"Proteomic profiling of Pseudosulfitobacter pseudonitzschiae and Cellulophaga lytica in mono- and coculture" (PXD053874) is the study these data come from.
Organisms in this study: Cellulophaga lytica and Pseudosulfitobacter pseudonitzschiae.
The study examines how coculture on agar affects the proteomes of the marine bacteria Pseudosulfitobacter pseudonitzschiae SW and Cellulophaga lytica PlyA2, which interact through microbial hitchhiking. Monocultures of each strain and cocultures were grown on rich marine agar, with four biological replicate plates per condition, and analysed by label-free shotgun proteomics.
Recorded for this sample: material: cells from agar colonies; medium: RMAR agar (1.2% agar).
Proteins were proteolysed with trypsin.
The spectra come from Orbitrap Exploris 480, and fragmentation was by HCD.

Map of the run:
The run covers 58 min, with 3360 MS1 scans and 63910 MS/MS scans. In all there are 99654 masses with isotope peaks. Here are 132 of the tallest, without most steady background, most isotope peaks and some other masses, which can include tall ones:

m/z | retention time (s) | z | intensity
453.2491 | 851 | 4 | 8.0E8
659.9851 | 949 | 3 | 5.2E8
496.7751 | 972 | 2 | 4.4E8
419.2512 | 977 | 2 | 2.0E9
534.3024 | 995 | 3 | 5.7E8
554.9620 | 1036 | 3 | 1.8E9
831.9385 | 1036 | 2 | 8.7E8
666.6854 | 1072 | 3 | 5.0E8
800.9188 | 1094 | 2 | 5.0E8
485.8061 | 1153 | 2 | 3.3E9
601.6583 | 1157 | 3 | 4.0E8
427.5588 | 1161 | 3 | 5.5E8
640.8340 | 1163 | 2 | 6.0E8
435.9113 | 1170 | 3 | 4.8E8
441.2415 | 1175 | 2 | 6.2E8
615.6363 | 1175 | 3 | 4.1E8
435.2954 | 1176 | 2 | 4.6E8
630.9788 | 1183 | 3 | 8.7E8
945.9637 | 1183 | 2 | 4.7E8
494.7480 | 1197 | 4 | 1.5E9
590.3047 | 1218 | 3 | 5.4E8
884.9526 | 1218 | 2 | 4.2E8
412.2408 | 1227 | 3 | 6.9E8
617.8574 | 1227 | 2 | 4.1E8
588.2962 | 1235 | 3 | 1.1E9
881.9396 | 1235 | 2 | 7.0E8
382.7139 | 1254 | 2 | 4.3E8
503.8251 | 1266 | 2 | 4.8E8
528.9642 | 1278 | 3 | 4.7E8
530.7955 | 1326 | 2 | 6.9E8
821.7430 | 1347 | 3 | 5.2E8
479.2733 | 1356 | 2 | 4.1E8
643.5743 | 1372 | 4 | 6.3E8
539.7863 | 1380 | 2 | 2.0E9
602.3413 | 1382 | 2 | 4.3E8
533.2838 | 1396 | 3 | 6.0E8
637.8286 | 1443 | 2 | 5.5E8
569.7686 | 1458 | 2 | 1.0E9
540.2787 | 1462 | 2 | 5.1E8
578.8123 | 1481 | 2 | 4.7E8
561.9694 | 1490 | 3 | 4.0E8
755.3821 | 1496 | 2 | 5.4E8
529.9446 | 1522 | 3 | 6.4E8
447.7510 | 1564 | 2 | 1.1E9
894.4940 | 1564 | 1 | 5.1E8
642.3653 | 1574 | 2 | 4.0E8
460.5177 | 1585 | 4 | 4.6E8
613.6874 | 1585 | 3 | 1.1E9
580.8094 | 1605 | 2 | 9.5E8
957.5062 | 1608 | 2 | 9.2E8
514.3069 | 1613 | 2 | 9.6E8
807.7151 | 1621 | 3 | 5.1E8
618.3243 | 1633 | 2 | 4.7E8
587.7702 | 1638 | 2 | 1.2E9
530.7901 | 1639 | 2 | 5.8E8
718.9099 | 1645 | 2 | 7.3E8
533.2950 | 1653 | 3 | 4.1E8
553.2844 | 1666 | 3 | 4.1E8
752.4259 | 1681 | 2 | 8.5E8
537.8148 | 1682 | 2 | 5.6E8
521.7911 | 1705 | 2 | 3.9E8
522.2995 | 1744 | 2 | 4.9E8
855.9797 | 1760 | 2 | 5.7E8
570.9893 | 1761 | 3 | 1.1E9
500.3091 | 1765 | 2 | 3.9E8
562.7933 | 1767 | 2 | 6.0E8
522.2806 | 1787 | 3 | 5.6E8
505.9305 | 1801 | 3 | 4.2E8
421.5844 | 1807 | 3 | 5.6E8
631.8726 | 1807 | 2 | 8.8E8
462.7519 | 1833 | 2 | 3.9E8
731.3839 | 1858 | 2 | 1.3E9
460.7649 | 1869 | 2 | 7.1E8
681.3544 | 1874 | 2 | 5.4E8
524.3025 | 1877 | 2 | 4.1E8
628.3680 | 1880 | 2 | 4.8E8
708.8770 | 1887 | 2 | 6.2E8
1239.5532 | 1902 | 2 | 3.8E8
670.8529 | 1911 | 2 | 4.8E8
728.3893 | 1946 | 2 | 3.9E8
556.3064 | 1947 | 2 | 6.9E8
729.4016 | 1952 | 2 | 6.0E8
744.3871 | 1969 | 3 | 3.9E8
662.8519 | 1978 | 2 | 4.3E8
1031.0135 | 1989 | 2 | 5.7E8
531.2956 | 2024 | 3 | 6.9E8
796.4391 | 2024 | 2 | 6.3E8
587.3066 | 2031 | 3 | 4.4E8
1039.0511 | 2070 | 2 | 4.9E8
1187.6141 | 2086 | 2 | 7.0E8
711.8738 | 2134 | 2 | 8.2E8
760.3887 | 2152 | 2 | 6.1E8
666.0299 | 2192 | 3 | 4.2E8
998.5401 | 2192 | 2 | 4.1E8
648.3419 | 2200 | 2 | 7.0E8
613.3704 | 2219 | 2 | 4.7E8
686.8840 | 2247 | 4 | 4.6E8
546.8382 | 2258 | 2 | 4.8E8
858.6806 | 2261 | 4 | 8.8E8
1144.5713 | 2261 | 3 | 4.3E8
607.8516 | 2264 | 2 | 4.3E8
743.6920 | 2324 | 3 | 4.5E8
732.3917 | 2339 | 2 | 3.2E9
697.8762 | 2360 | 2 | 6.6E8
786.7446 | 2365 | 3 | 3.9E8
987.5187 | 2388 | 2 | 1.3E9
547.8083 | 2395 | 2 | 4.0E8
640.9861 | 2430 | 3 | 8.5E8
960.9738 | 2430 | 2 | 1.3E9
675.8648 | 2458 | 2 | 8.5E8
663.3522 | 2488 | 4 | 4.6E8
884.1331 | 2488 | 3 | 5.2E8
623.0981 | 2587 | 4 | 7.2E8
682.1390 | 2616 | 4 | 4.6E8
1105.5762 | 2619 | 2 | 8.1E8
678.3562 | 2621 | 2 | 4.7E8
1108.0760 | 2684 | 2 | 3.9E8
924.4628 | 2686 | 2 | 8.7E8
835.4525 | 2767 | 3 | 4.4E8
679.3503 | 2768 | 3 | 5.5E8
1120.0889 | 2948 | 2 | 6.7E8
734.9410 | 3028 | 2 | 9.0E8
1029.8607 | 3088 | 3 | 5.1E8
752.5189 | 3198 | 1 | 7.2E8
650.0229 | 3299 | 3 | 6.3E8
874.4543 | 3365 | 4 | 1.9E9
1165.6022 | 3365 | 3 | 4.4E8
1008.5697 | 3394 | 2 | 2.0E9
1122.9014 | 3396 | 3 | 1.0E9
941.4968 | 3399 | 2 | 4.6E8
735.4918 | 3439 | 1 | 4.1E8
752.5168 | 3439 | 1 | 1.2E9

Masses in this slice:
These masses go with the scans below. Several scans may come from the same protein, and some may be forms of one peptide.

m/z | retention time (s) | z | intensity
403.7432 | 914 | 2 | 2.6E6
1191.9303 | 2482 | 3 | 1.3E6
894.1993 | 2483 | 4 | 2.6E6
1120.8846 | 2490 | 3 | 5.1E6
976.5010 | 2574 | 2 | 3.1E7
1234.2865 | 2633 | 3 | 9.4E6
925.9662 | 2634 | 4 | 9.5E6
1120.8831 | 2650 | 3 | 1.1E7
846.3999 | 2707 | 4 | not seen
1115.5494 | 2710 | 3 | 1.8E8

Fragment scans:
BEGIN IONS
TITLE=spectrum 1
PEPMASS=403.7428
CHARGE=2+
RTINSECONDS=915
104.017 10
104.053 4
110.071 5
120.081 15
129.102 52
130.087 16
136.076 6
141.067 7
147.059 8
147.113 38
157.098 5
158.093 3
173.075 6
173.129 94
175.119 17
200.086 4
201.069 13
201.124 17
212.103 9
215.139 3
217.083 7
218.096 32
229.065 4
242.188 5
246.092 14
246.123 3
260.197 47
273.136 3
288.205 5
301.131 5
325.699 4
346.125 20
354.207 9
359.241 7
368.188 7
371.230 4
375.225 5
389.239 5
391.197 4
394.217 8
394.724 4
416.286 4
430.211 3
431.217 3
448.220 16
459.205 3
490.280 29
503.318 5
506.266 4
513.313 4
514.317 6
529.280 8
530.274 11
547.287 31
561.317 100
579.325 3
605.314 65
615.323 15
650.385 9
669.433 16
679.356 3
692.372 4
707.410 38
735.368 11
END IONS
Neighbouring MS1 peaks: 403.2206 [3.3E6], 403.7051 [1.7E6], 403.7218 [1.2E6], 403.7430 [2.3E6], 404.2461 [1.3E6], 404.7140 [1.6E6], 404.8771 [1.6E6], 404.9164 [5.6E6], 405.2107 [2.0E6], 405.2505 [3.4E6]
Peak labels:
120.081  imm(F)
129.102  a2
130.087  y1-17
147.113  y1
157.098  b2
242.188  y2-18
260.197  y2
325.699  y5^2
354.207  y6^2
375.225  y3
391.197  int(FKD)
448.220  int(GFKD)
503.318  y4
529.280  b5-18
547.287  b5
650.385  y5
707.410  y6
Potential peptides: {"VGFKDIK": "99%"}
Protein: Elongation factor G (fusA, F0REZ0)

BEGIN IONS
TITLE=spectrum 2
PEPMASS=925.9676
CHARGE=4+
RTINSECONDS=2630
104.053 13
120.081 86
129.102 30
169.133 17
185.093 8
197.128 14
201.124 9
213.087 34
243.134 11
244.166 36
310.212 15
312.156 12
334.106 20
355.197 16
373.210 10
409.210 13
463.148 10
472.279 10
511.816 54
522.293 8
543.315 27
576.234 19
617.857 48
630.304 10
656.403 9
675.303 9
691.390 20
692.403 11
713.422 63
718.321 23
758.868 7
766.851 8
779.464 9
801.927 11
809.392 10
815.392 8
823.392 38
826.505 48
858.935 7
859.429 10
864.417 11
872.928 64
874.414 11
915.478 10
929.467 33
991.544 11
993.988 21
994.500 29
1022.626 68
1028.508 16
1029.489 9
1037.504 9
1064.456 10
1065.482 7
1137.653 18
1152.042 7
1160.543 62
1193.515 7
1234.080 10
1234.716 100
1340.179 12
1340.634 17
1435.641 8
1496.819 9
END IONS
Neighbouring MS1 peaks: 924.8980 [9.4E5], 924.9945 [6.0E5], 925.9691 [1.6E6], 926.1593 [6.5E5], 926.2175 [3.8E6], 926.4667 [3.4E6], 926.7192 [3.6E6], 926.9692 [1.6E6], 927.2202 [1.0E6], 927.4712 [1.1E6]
Peak labels:
104.053  imm(M)
120.081  imm(F)
129.102  y1-18
169.133  int(PV-28)
185.093  int(PD-28)
197.128  int(PV)
201.124  a2
213.087  int(PD)
243.134  int(LE)
244.166  y2
310.212  int(PIV)
312.156  int(DPV)
334.106  int(MSD)
355.197  y3-18
373.210  y3
409.210  int(PDPV)
463.148  int(MSDE)
472.279  y4
511.816  y10^2
522.293  int(PDPVI)
543.315  y5
617.857  y12^2
630.304  b6
656.403  y6
691.390  y13^2
713.422  y7
718.321  b13^2
766.851  b14^2
823.392  b15^2
826.505  y8
864.417  b16-17^2
872.928  b16^2
929.467  b17^2
993.988  b18^2
1022.626  y10
1028.508  b19-18^2
1037.504  b19^2
1064.456  b10
1137.653  y11
1160.543  b21^2
1193.515  b11
1234.080  b22^2
1234.716  y12
1435.641  b13
1496.819  y14
Potential peptides: {"DIKTGDTMSDEKNPIVLESMDFPDPVIGIAVEPK": "99%"}
Protein: Elongation factor G (fusA, F0REZ0)

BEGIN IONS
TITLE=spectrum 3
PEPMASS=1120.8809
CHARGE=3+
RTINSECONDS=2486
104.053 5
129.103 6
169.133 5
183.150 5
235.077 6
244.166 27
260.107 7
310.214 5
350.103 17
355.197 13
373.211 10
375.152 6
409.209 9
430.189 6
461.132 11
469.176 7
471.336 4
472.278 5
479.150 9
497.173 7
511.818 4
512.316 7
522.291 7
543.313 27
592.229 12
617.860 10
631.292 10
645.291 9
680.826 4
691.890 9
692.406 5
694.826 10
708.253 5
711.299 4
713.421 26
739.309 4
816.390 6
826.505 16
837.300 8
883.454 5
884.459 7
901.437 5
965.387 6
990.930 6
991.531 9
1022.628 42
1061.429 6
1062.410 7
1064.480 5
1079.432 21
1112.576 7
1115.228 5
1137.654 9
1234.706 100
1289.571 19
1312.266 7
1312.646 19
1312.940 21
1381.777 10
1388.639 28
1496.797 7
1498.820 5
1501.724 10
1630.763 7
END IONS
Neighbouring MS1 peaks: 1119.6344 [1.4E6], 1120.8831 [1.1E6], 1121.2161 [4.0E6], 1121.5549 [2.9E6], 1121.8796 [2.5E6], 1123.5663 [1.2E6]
Compared with scan 2, this peptide measures about 340.22 Da lighter. The peaks in common include that scan's y7, y8, y10, y10^2, y11, y12, y12^2 and y14.
Peak labels:
104.053  imm(M)
129.103  y1-18
235.077  int(SM[Oxidation])
244.166  y2
310.214  int(PIV)
350.103  int(SM[Oxidation]D)
355.197  y3-18
373.211  y3
375.152  b4
409.209  int(PDPV)
472.278  y4
497.173  int(SM[Oxidation]DF)
511.818  y10^2
522.291  int(PDPVI)
543.313  y5
617.860  y12^2
645.291  b12^2
694.826  b13^2
708.253  b7
713.421  y7
826.505  y8
837.300  b8
965.387  b9
1022.628  y10
1061.429  b10-18
1062.410  b10-17
1079.432  b10
1137.654  y11
1234.706  y12
1289.571  b12
1381.777  y13
1388.639  b13
1496.797  y14
1501.724  b14
1630.763  b15
Potential peptides: {"TGDTMSDEKNPIVLESM[Oxidation]DFPDPVIGIAVEPK": "99%"}
Protein: Elongation factor G (fusA, F0REZ0)

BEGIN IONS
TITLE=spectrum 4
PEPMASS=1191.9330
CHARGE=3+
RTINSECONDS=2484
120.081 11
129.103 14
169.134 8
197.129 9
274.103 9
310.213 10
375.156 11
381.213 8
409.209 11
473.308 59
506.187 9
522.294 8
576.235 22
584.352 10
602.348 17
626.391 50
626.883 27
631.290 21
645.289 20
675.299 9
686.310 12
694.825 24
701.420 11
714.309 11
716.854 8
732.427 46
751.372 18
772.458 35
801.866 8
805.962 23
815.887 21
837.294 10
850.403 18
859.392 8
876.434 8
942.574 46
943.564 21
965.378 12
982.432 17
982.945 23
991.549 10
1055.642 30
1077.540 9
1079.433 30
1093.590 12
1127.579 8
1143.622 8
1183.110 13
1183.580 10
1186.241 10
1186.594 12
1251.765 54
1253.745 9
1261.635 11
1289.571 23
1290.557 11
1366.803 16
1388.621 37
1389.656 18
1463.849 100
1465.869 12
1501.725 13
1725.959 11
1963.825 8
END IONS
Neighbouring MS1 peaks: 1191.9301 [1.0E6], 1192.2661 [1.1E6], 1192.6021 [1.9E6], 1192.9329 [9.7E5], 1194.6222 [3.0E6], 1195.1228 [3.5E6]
Against scan 3, this peptide measures about 213.16 Da heavier. Recurring here: scan 3's b8, b9, b10, b12, b12^2, b13, b13^2 and b14.
Peak labels:
120.081  imm(F)
129.103  y1-18
169.134  int(PV-28)
197.129  int(PV)
274.103  b3
310.213  int(PIV)
375.156  b4
409.209  int(PDPV)
473.308  y4
506.187  b5
522.294  int(PDPVI)
602.348  y5
626.391  y12^2
645.289  b12^2
686.310  b13-17^2
694.825  b13^2
701.420  y6
732.427  y14^2
751.372  b14^2
772.458  y7
805.962  y15^2
815.887  b15^2
837.294  b8
850.403  b16-18^2
859.392  b16^2
942.574  y9
965.378  b9
982.432  b18^2
1055.642  y10
1079.433  b10
1093.590  y20^2
1186.241  p-17^3
1251.765  y12
1289.571  b12
1366.803  y13
1388.621  b13
1463.849  y14
1501.725  b14
1725.959  y16
1963.825  b18
Potential peptides: {"TGDTMSDEKNPIVLESMDFPDPVIGIAVEPKTK": "99%"}
Protein: Elongation factor G (fusA, F0REZ0)

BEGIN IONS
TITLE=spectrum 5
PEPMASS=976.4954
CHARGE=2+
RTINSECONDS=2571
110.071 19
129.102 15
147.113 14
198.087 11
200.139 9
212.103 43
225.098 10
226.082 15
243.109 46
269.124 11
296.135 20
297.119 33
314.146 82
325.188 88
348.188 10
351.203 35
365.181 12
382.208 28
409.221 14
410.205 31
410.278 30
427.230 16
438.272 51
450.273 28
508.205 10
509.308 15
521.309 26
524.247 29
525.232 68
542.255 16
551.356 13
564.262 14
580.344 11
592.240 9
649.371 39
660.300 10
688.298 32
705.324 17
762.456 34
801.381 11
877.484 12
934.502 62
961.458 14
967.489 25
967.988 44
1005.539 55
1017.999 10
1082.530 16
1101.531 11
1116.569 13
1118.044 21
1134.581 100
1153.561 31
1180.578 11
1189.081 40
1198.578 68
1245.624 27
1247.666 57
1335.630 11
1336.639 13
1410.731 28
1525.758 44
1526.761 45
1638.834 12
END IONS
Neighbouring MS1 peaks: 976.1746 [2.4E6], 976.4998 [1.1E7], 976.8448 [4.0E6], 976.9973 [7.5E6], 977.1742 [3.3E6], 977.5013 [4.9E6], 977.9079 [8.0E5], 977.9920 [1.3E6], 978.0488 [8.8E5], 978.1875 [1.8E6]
Peak labels:
129.102  y1-18
147.113  y1
225.098  b2-18
226.082  b2-17
243.109  b2
296.135  b3-18
297.119  b3-17
314.146  b3
351.203  y3
409.221  b4-18
410.205  b4-17
427.230  b4
450.273  y4
521.309  y5
524.247  b5-18
525.232  b5-17
542.255  b5
649.371  y7
688.298  b6-17
705.324  b6
762.456  y8
801.381  b7-17
877.484  y9
934.502  y10
967.489  p-18^2
967.988  p-17^2
1005.539  y11
1116.569  y12-18
1134.581  y12
1247.666  y13
1410.731  y14
1525.758  y15
1526.761  y15 M+1
1638.834  y16
Potential peptides: {"QNAIDYIEAGDIGAAVGFK": "99%"}
Protein: Elongation factor G (fusA, F0REZ0)
Probable co-eluting peptide: IPNIIAAAEITNADAIHPGYGFLSENSK, charge 3, m/z 976.17; its peaks: b3 325.188, y3 348.188, b4 438.272, b5 551.356, y5 564.262, y10 1101.531, y11 1198.578, y12 1335.630

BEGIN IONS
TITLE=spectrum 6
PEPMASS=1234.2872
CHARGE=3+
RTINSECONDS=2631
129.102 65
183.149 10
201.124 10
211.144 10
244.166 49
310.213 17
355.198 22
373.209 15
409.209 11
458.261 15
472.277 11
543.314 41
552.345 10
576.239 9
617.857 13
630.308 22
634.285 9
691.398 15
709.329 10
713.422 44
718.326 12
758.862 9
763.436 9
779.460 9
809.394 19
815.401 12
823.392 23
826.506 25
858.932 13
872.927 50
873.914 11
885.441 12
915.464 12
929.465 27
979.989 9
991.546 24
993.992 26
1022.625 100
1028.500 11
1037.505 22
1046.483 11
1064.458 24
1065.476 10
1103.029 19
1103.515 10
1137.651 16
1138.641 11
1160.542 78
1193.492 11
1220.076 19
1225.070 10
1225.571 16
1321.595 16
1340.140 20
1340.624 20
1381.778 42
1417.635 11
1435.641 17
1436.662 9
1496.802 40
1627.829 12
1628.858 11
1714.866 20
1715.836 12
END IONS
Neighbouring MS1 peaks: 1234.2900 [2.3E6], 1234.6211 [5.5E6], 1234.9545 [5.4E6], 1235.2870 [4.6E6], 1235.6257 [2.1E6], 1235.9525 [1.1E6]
Same neutral mass as scan 2, in a different charge state and at about the same time. Recurring here: that scan's y4, y5, y7, y8, y10, y11, y12^2 and y14.
Peak labels:
129.102  y1-18
183.149  int(PI-28)
201.124  a2
211.144  int(PI)
244.166  y2
310.213  int(PIV)
355.198  y3-18
373.209  y3
409.209  int(PDPV)
458.261  b4
472.277  y4
543.314  y5
617.857  y12^2
630.308  b6
713.422  y7
718.326  b13^2
823.392  b15^2
826.506  y8
872.927  b16^2
929.465  b17^2
993.992  b18^2
1022.625  y10
1028.500  b19-18^2
1037.505  b19^2
1064.458  b10
1103.029  b20^2
1137.651  y11
1160.542  b21^2
1193.492  b11
1225.070  b22-18^2
1225.571  b22-17^2
1321.595  b12
1381.778  y13
1417.635  b13-18
1435.641  b13
1496.802  y14
1627.829  y15
1714.866  y16
Potential peptides: {"DIKTGDTMSDEKNPIVLESMDFPDPVIGIAVEPK": "99%"}
Protein: Elongation factor G (fusA, F0REZ0)

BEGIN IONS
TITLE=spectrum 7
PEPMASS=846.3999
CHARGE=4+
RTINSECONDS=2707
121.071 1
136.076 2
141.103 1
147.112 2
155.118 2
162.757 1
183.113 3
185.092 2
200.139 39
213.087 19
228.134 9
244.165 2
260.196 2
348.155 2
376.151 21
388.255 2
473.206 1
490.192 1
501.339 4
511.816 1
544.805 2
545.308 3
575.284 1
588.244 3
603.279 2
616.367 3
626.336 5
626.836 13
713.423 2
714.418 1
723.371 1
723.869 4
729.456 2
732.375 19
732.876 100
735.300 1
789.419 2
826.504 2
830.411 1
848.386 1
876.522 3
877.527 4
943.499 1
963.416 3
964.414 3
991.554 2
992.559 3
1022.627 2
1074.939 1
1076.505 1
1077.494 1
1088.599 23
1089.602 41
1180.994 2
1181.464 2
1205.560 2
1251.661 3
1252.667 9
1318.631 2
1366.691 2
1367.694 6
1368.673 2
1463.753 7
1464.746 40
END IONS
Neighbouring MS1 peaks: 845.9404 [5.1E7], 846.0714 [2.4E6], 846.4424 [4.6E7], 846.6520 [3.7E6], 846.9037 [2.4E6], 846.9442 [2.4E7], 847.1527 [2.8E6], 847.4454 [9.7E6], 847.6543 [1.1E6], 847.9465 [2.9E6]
Peak labels:
147.112  y1
244.165  y2
511.816  y10^2
713.423  y7
826.504  y8
1022.627  y10
1074.939  b19^2
1180.994  b21^2
Potential peptides: {"TGDTMSDEKNPIVLESMDFPDPVIGIAVEPK and a calcium ion in place of two protons (+37.947 Da), position not fixed by the fragments": "40%"}
Protein: Elongation factor G (fusA, F0REZ0), if the peptide is right

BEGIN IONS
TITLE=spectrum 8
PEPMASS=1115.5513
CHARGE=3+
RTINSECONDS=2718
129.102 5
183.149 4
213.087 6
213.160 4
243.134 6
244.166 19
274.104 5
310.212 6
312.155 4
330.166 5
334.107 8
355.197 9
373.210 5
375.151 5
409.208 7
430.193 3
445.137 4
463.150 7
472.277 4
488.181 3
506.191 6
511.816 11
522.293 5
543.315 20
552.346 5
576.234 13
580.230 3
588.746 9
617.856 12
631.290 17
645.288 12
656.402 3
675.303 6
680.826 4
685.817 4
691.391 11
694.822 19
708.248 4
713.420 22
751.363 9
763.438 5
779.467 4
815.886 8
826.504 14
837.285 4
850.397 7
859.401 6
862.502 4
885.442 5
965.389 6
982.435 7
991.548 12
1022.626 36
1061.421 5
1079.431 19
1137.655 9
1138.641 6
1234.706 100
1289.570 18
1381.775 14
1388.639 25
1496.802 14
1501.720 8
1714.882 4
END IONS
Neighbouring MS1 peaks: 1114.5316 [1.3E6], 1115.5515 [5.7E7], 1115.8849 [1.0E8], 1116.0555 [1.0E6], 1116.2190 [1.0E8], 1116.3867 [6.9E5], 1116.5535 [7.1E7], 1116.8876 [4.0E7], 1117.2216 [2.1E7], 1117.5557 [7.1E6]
Against scan 3, this peptide measures about 15.99 Da lighter. Shared peaks include that scan's y8, y10, y10^2, y11, y12, y12^2, y13 and y14.
Peak labels:
129.102  y1-18
213.087  int(PD)
213.160  int(IV)
243.134  int(LE)
244.166  y2
274.104  b3
310.212  int(PIV)
312.155  int(DPV)
330.166  int(LES)
334.107  int(MSD)
355.197  y3-18
373.210  y3
375.151  b4
409.208  int(PDPV)
463.150  int(MSDE)
472.277  y4
488.181  b5-18
506.191  b5
511.816  y10^2
522.293  int(PDPVI)
543.315  y5
580.230  b11-17^2
588.746  b11^2
617.856  y12^2
645.288  b12^2
656.402  y6
685.817  b13-18^2
691.391  y13^2
694.822  b13^2
708.248  b7
713.420  y7
751.363  b14^2
815.886  b15^2
826.504  y8
850.397  b16-18^2
859.401  b16^2
965.389  b9
982.435  b18^2
1022.626  y10
1061.421  b10-18
1079.431  b10
1137.655  y11
1234.706  y12
1289.570  b12
1381.775  y13
1388.639  b13
1496.802  y14
1501.720  b14
1714.882  y16
Potential peptides: {"TGDTMSDEKNPIVLESMDFPDPVIGIAVEPK": "99%"}
Protein: Elongation factor G (fusA, F0REZ0)

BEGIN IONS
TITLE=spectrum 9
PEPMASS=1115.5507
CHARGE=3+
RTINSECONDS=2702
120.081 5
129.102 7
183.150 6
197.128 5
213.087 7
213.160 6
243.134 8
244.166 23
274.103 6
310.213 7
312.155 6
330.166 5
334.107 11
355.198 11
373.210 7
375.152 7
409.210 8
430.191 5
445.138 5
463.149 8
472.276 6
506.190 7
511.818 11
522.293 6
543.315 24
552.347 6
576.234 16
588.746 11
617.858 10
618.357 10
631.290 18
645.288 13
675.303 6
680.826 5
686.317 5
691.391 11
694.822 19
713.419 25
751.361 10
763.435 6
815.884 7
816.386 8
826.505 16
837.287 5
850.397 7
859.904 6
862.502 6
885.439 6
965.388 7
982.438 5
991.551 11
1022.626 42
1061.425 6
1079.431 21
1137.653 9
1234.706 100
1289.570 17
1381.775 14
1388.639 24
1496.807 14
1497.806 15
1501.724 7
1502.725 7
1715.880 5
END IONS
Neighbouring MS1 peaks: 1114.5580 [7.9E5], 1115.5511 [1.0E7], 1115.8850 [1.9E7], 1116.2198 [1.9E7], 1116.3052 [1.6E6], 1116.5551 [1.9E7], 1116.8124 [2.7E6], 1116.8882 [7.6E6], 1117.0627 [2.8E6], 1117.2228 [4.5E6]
The same precursor as scan 8 and at about the same time. Shared peaks include that scan's y10, y10^2, y11, y12, y12^2, y13, y13^2 and y14.
Peak labels:
120.081  imm(F)
129.102  y1-18
197.128  int(PV)
213.087  int(PD)
213.160  int(IV)
243.134  int(LE)
244.166  y2
274.103  b3
310.213  int(PIV)
312.155  int(DPV)
330.166  int(LES)
334.107  int(MSD)
355.198  y3-18
373.210  y3
375.152  b4
409.210  int(PDPV)
463.149  int(MSDE)
472.276  y4
506.190  b5
511.818  y10^2
522.293  int(PDPVI)
543.315  y5
588.746  b11^2
617.858  y12^2
618.357  y12^2 M+1
645.288  b12^2
691.391  y13^2
694.822  b13^2
713.419  y7
751.361  b14^2
815.884  b15^2
816.386  b15^2 M+1
826.505  y8
837.287  b8
850.397  b16-18^2
965.388  b9
982.438  b18^2
1022.626  y10
1061.425  b10-18
1079.431  b10
1137.653  y11
1234.706  y12
1289.570  b12
1381.775  y13
1388.639  b13
1496.807  y14
1497.806  y14 M+1
1501.724  b14
1502.725  b14 M+1
Potential peptides: {"TGDTMSDEKNPIVLESMDFPDPVIGIAVEPK": "99%"}
Protein: Elongation factor G (fusA, F0REZ0)

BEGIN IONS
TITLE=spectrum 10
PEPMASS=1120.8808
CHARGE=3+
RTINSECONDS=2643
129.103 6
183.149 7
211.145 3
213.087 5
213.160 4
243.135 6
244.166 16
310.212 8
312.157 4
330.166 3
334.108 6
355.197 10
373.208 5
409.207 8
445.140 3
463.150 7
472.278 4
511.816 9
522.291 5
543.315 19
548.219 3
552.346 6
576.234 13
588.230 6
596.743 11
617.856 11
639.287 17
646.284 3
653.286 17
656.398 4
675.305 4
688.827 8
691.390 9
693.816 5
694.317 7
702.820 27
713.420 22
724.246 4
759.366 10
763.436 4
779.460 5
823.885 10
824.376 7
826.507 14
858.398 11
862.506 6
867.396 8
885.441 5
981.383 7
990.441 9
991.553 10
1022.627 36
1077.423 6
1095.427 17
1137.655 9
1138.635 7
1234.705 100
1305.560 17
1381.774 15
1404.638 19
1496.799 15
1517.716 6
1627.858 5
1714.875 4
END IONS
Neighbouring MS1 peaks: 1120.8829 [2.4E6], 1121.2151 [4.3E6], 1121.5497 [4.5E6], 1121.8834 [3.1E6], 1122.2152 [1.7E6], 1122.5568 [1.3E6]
Same precursor as scan 3, but 3 min later. A modification may sit on another residue here, which would move the fragments between the two sites. Recurring here: that scan's y8, y10, y10^2, y11, y12, y12^2, y13 and y14.
Peak labels:
129.103  y1-18
183.149  int(PI-28)
211.145  int(PI)
213.087  int(PD)
213.160  int(IV)
243.135  int(LE)
244.166  y2
310.212  int(PIV)
312.157  int(DPV)
330.166  int(LES)
334.108  int(SMD)
355.197  y3-18
373.208  y3
409.207  int(PDPV)
463.150  int(ESMD)
472.278  y4
511.816  y10^2
522.291  int(PDPVI)
543.315  y5
548.219  b10^2
588.230  b11-17^2
596.743  b11^2
617.856  y12^2
653.286  b12^2
656.398  y6
691.390  y13^2
693.816  b13-18^2
694.317  b13-18^2 M+1
702.820  b13^2
713.420  y7
724.246  b7
759.366  b14^2
823.885  b15^2
826.507  y8
858.398  b16-18^2
867.396  b16^2
981.383  b9
990.441  b18^2
1022.627  y10
1077.423  b10-18
1095.427  b10
1137.655  y11
1234.705  y12
1305.560  b12
1381.774  y13
1404.638  b13
1496.799  y14
1517.716  b14
1714.875  y16
Potential peptides: {"TGDTM[Oxidation]SDEKNPIVLESMDFPDPVIGIAVEPK": "99%"}
Protein: Elongation factor G (fusA, F0REZ0)

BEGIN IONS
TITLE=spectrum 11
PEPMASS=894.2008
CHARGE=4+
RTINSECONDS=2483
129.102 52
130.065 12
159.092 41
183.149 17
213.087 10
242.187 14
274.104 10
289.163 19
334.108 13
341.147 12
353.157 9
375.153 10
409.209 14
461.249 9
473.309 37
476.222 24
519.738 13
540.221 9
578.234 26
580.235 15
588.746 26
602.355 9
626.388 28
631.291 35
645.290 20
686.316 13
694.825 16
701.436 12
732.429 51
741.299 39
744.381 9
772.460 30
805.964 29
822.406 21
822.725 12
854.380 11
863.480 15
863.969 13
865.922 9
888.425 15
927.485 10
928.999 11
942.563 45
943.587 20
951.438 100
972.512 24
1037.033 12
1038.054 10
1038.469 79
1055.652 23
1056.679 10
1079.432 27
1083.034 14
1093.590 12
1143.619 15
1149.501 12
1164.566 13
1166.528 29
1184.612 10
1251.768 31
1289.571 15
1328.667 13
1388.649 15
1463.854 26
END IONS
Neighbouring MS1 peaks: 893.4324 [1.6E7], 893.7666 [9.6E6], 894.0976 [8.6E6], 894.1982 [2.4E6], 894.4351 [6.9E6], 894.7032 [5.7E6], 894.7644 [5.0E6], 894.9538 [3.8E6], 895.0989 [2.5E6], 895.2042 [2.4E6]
Same neutral mass as scan 4, in a different charge state and at about the same time. The peaks in common include scan 4's y9, y10, y12, y12^2, y14, y14^2, y15^2 and y20^2.
Peak labels:
129.102  y1-18
213.087  int(PD)
274.104  b3
334.108  int(MSD)
375.153  b4
409.209  int(PDPV)
473.309  y4
540.221  b10^2
580.235  b11-17^2
588.746  b11^2
602.355  y5
626.388  y12^2
645.290  b12^2
686.316  b13-17^2
694.825  b13^2
732.429  y14^2
772.460  y7
805.964  y15^2
863.480  y16^2
928.999  y17^2
942.563  y9
972.512  y18^2
1037.033  y19^2
1055.652  y10
1079.432  b10
1093.590  y20^2
1251.768  y12
1289.571  b12
1388.649  b13
1463.854  y14
Potential peptides: {"TGDTMSDEKNPIVLESMDFPDPVIGIAVEPKTK": "99%"}
Protein: Elongation factor G (fusA, F0REZ0)

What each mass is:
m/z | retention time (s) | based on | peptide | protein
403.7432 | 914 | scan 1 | VGFKDIK | fusA
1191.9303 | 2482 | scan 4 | TGDTMSDEKNPIVLESMDFPDPVIGIAVEPKTK | fusA
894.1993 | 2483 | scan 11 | TGDTMSDEKNPIVLESMDFPDPVIGIAVEPKTK | fusA
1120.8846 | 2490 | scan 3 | TGDTMSDEKNPIVLESM[Oxidation]DFPDPVIGIAVEPK | fusA
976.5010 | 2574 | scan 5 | QNAIDYIEAGDIGAAVGFK | fusA
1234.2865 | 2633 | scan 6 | DIKTGDTMSDEKNPIVLESMDFPDPVIGIAVEPK | fusA
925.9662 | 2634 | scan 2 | DIKTGDTMSDEKNPIVLESMDFPDPVIGIAVEPK | fusA
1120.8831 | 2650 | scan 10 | TGDTM[Oxidation]SDEKNPIVLESMDFPDPVIGIAVEPK | fusA
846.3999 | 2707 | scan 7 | TGDTMSDEKNPIVLESMDFPDPVIGIAVEPK plus a calcium ion in place of two protons (+37.947 Da), site not determined (only a guess) | fusA, if the peptide is right
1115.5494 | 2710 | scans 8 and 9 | TGDTMSDEKNPIVLESMDFPDPVIGIAVEPK | fusA

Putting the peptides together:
- Scans 1, 2, 3, 4, 5, 6, 8, 9, 10 and 11: 5 peptides of Elongation factor G (fusA, F0REZ0). These scans cover residues 375-429 of its 710 residues. Scan 7 may belong here too.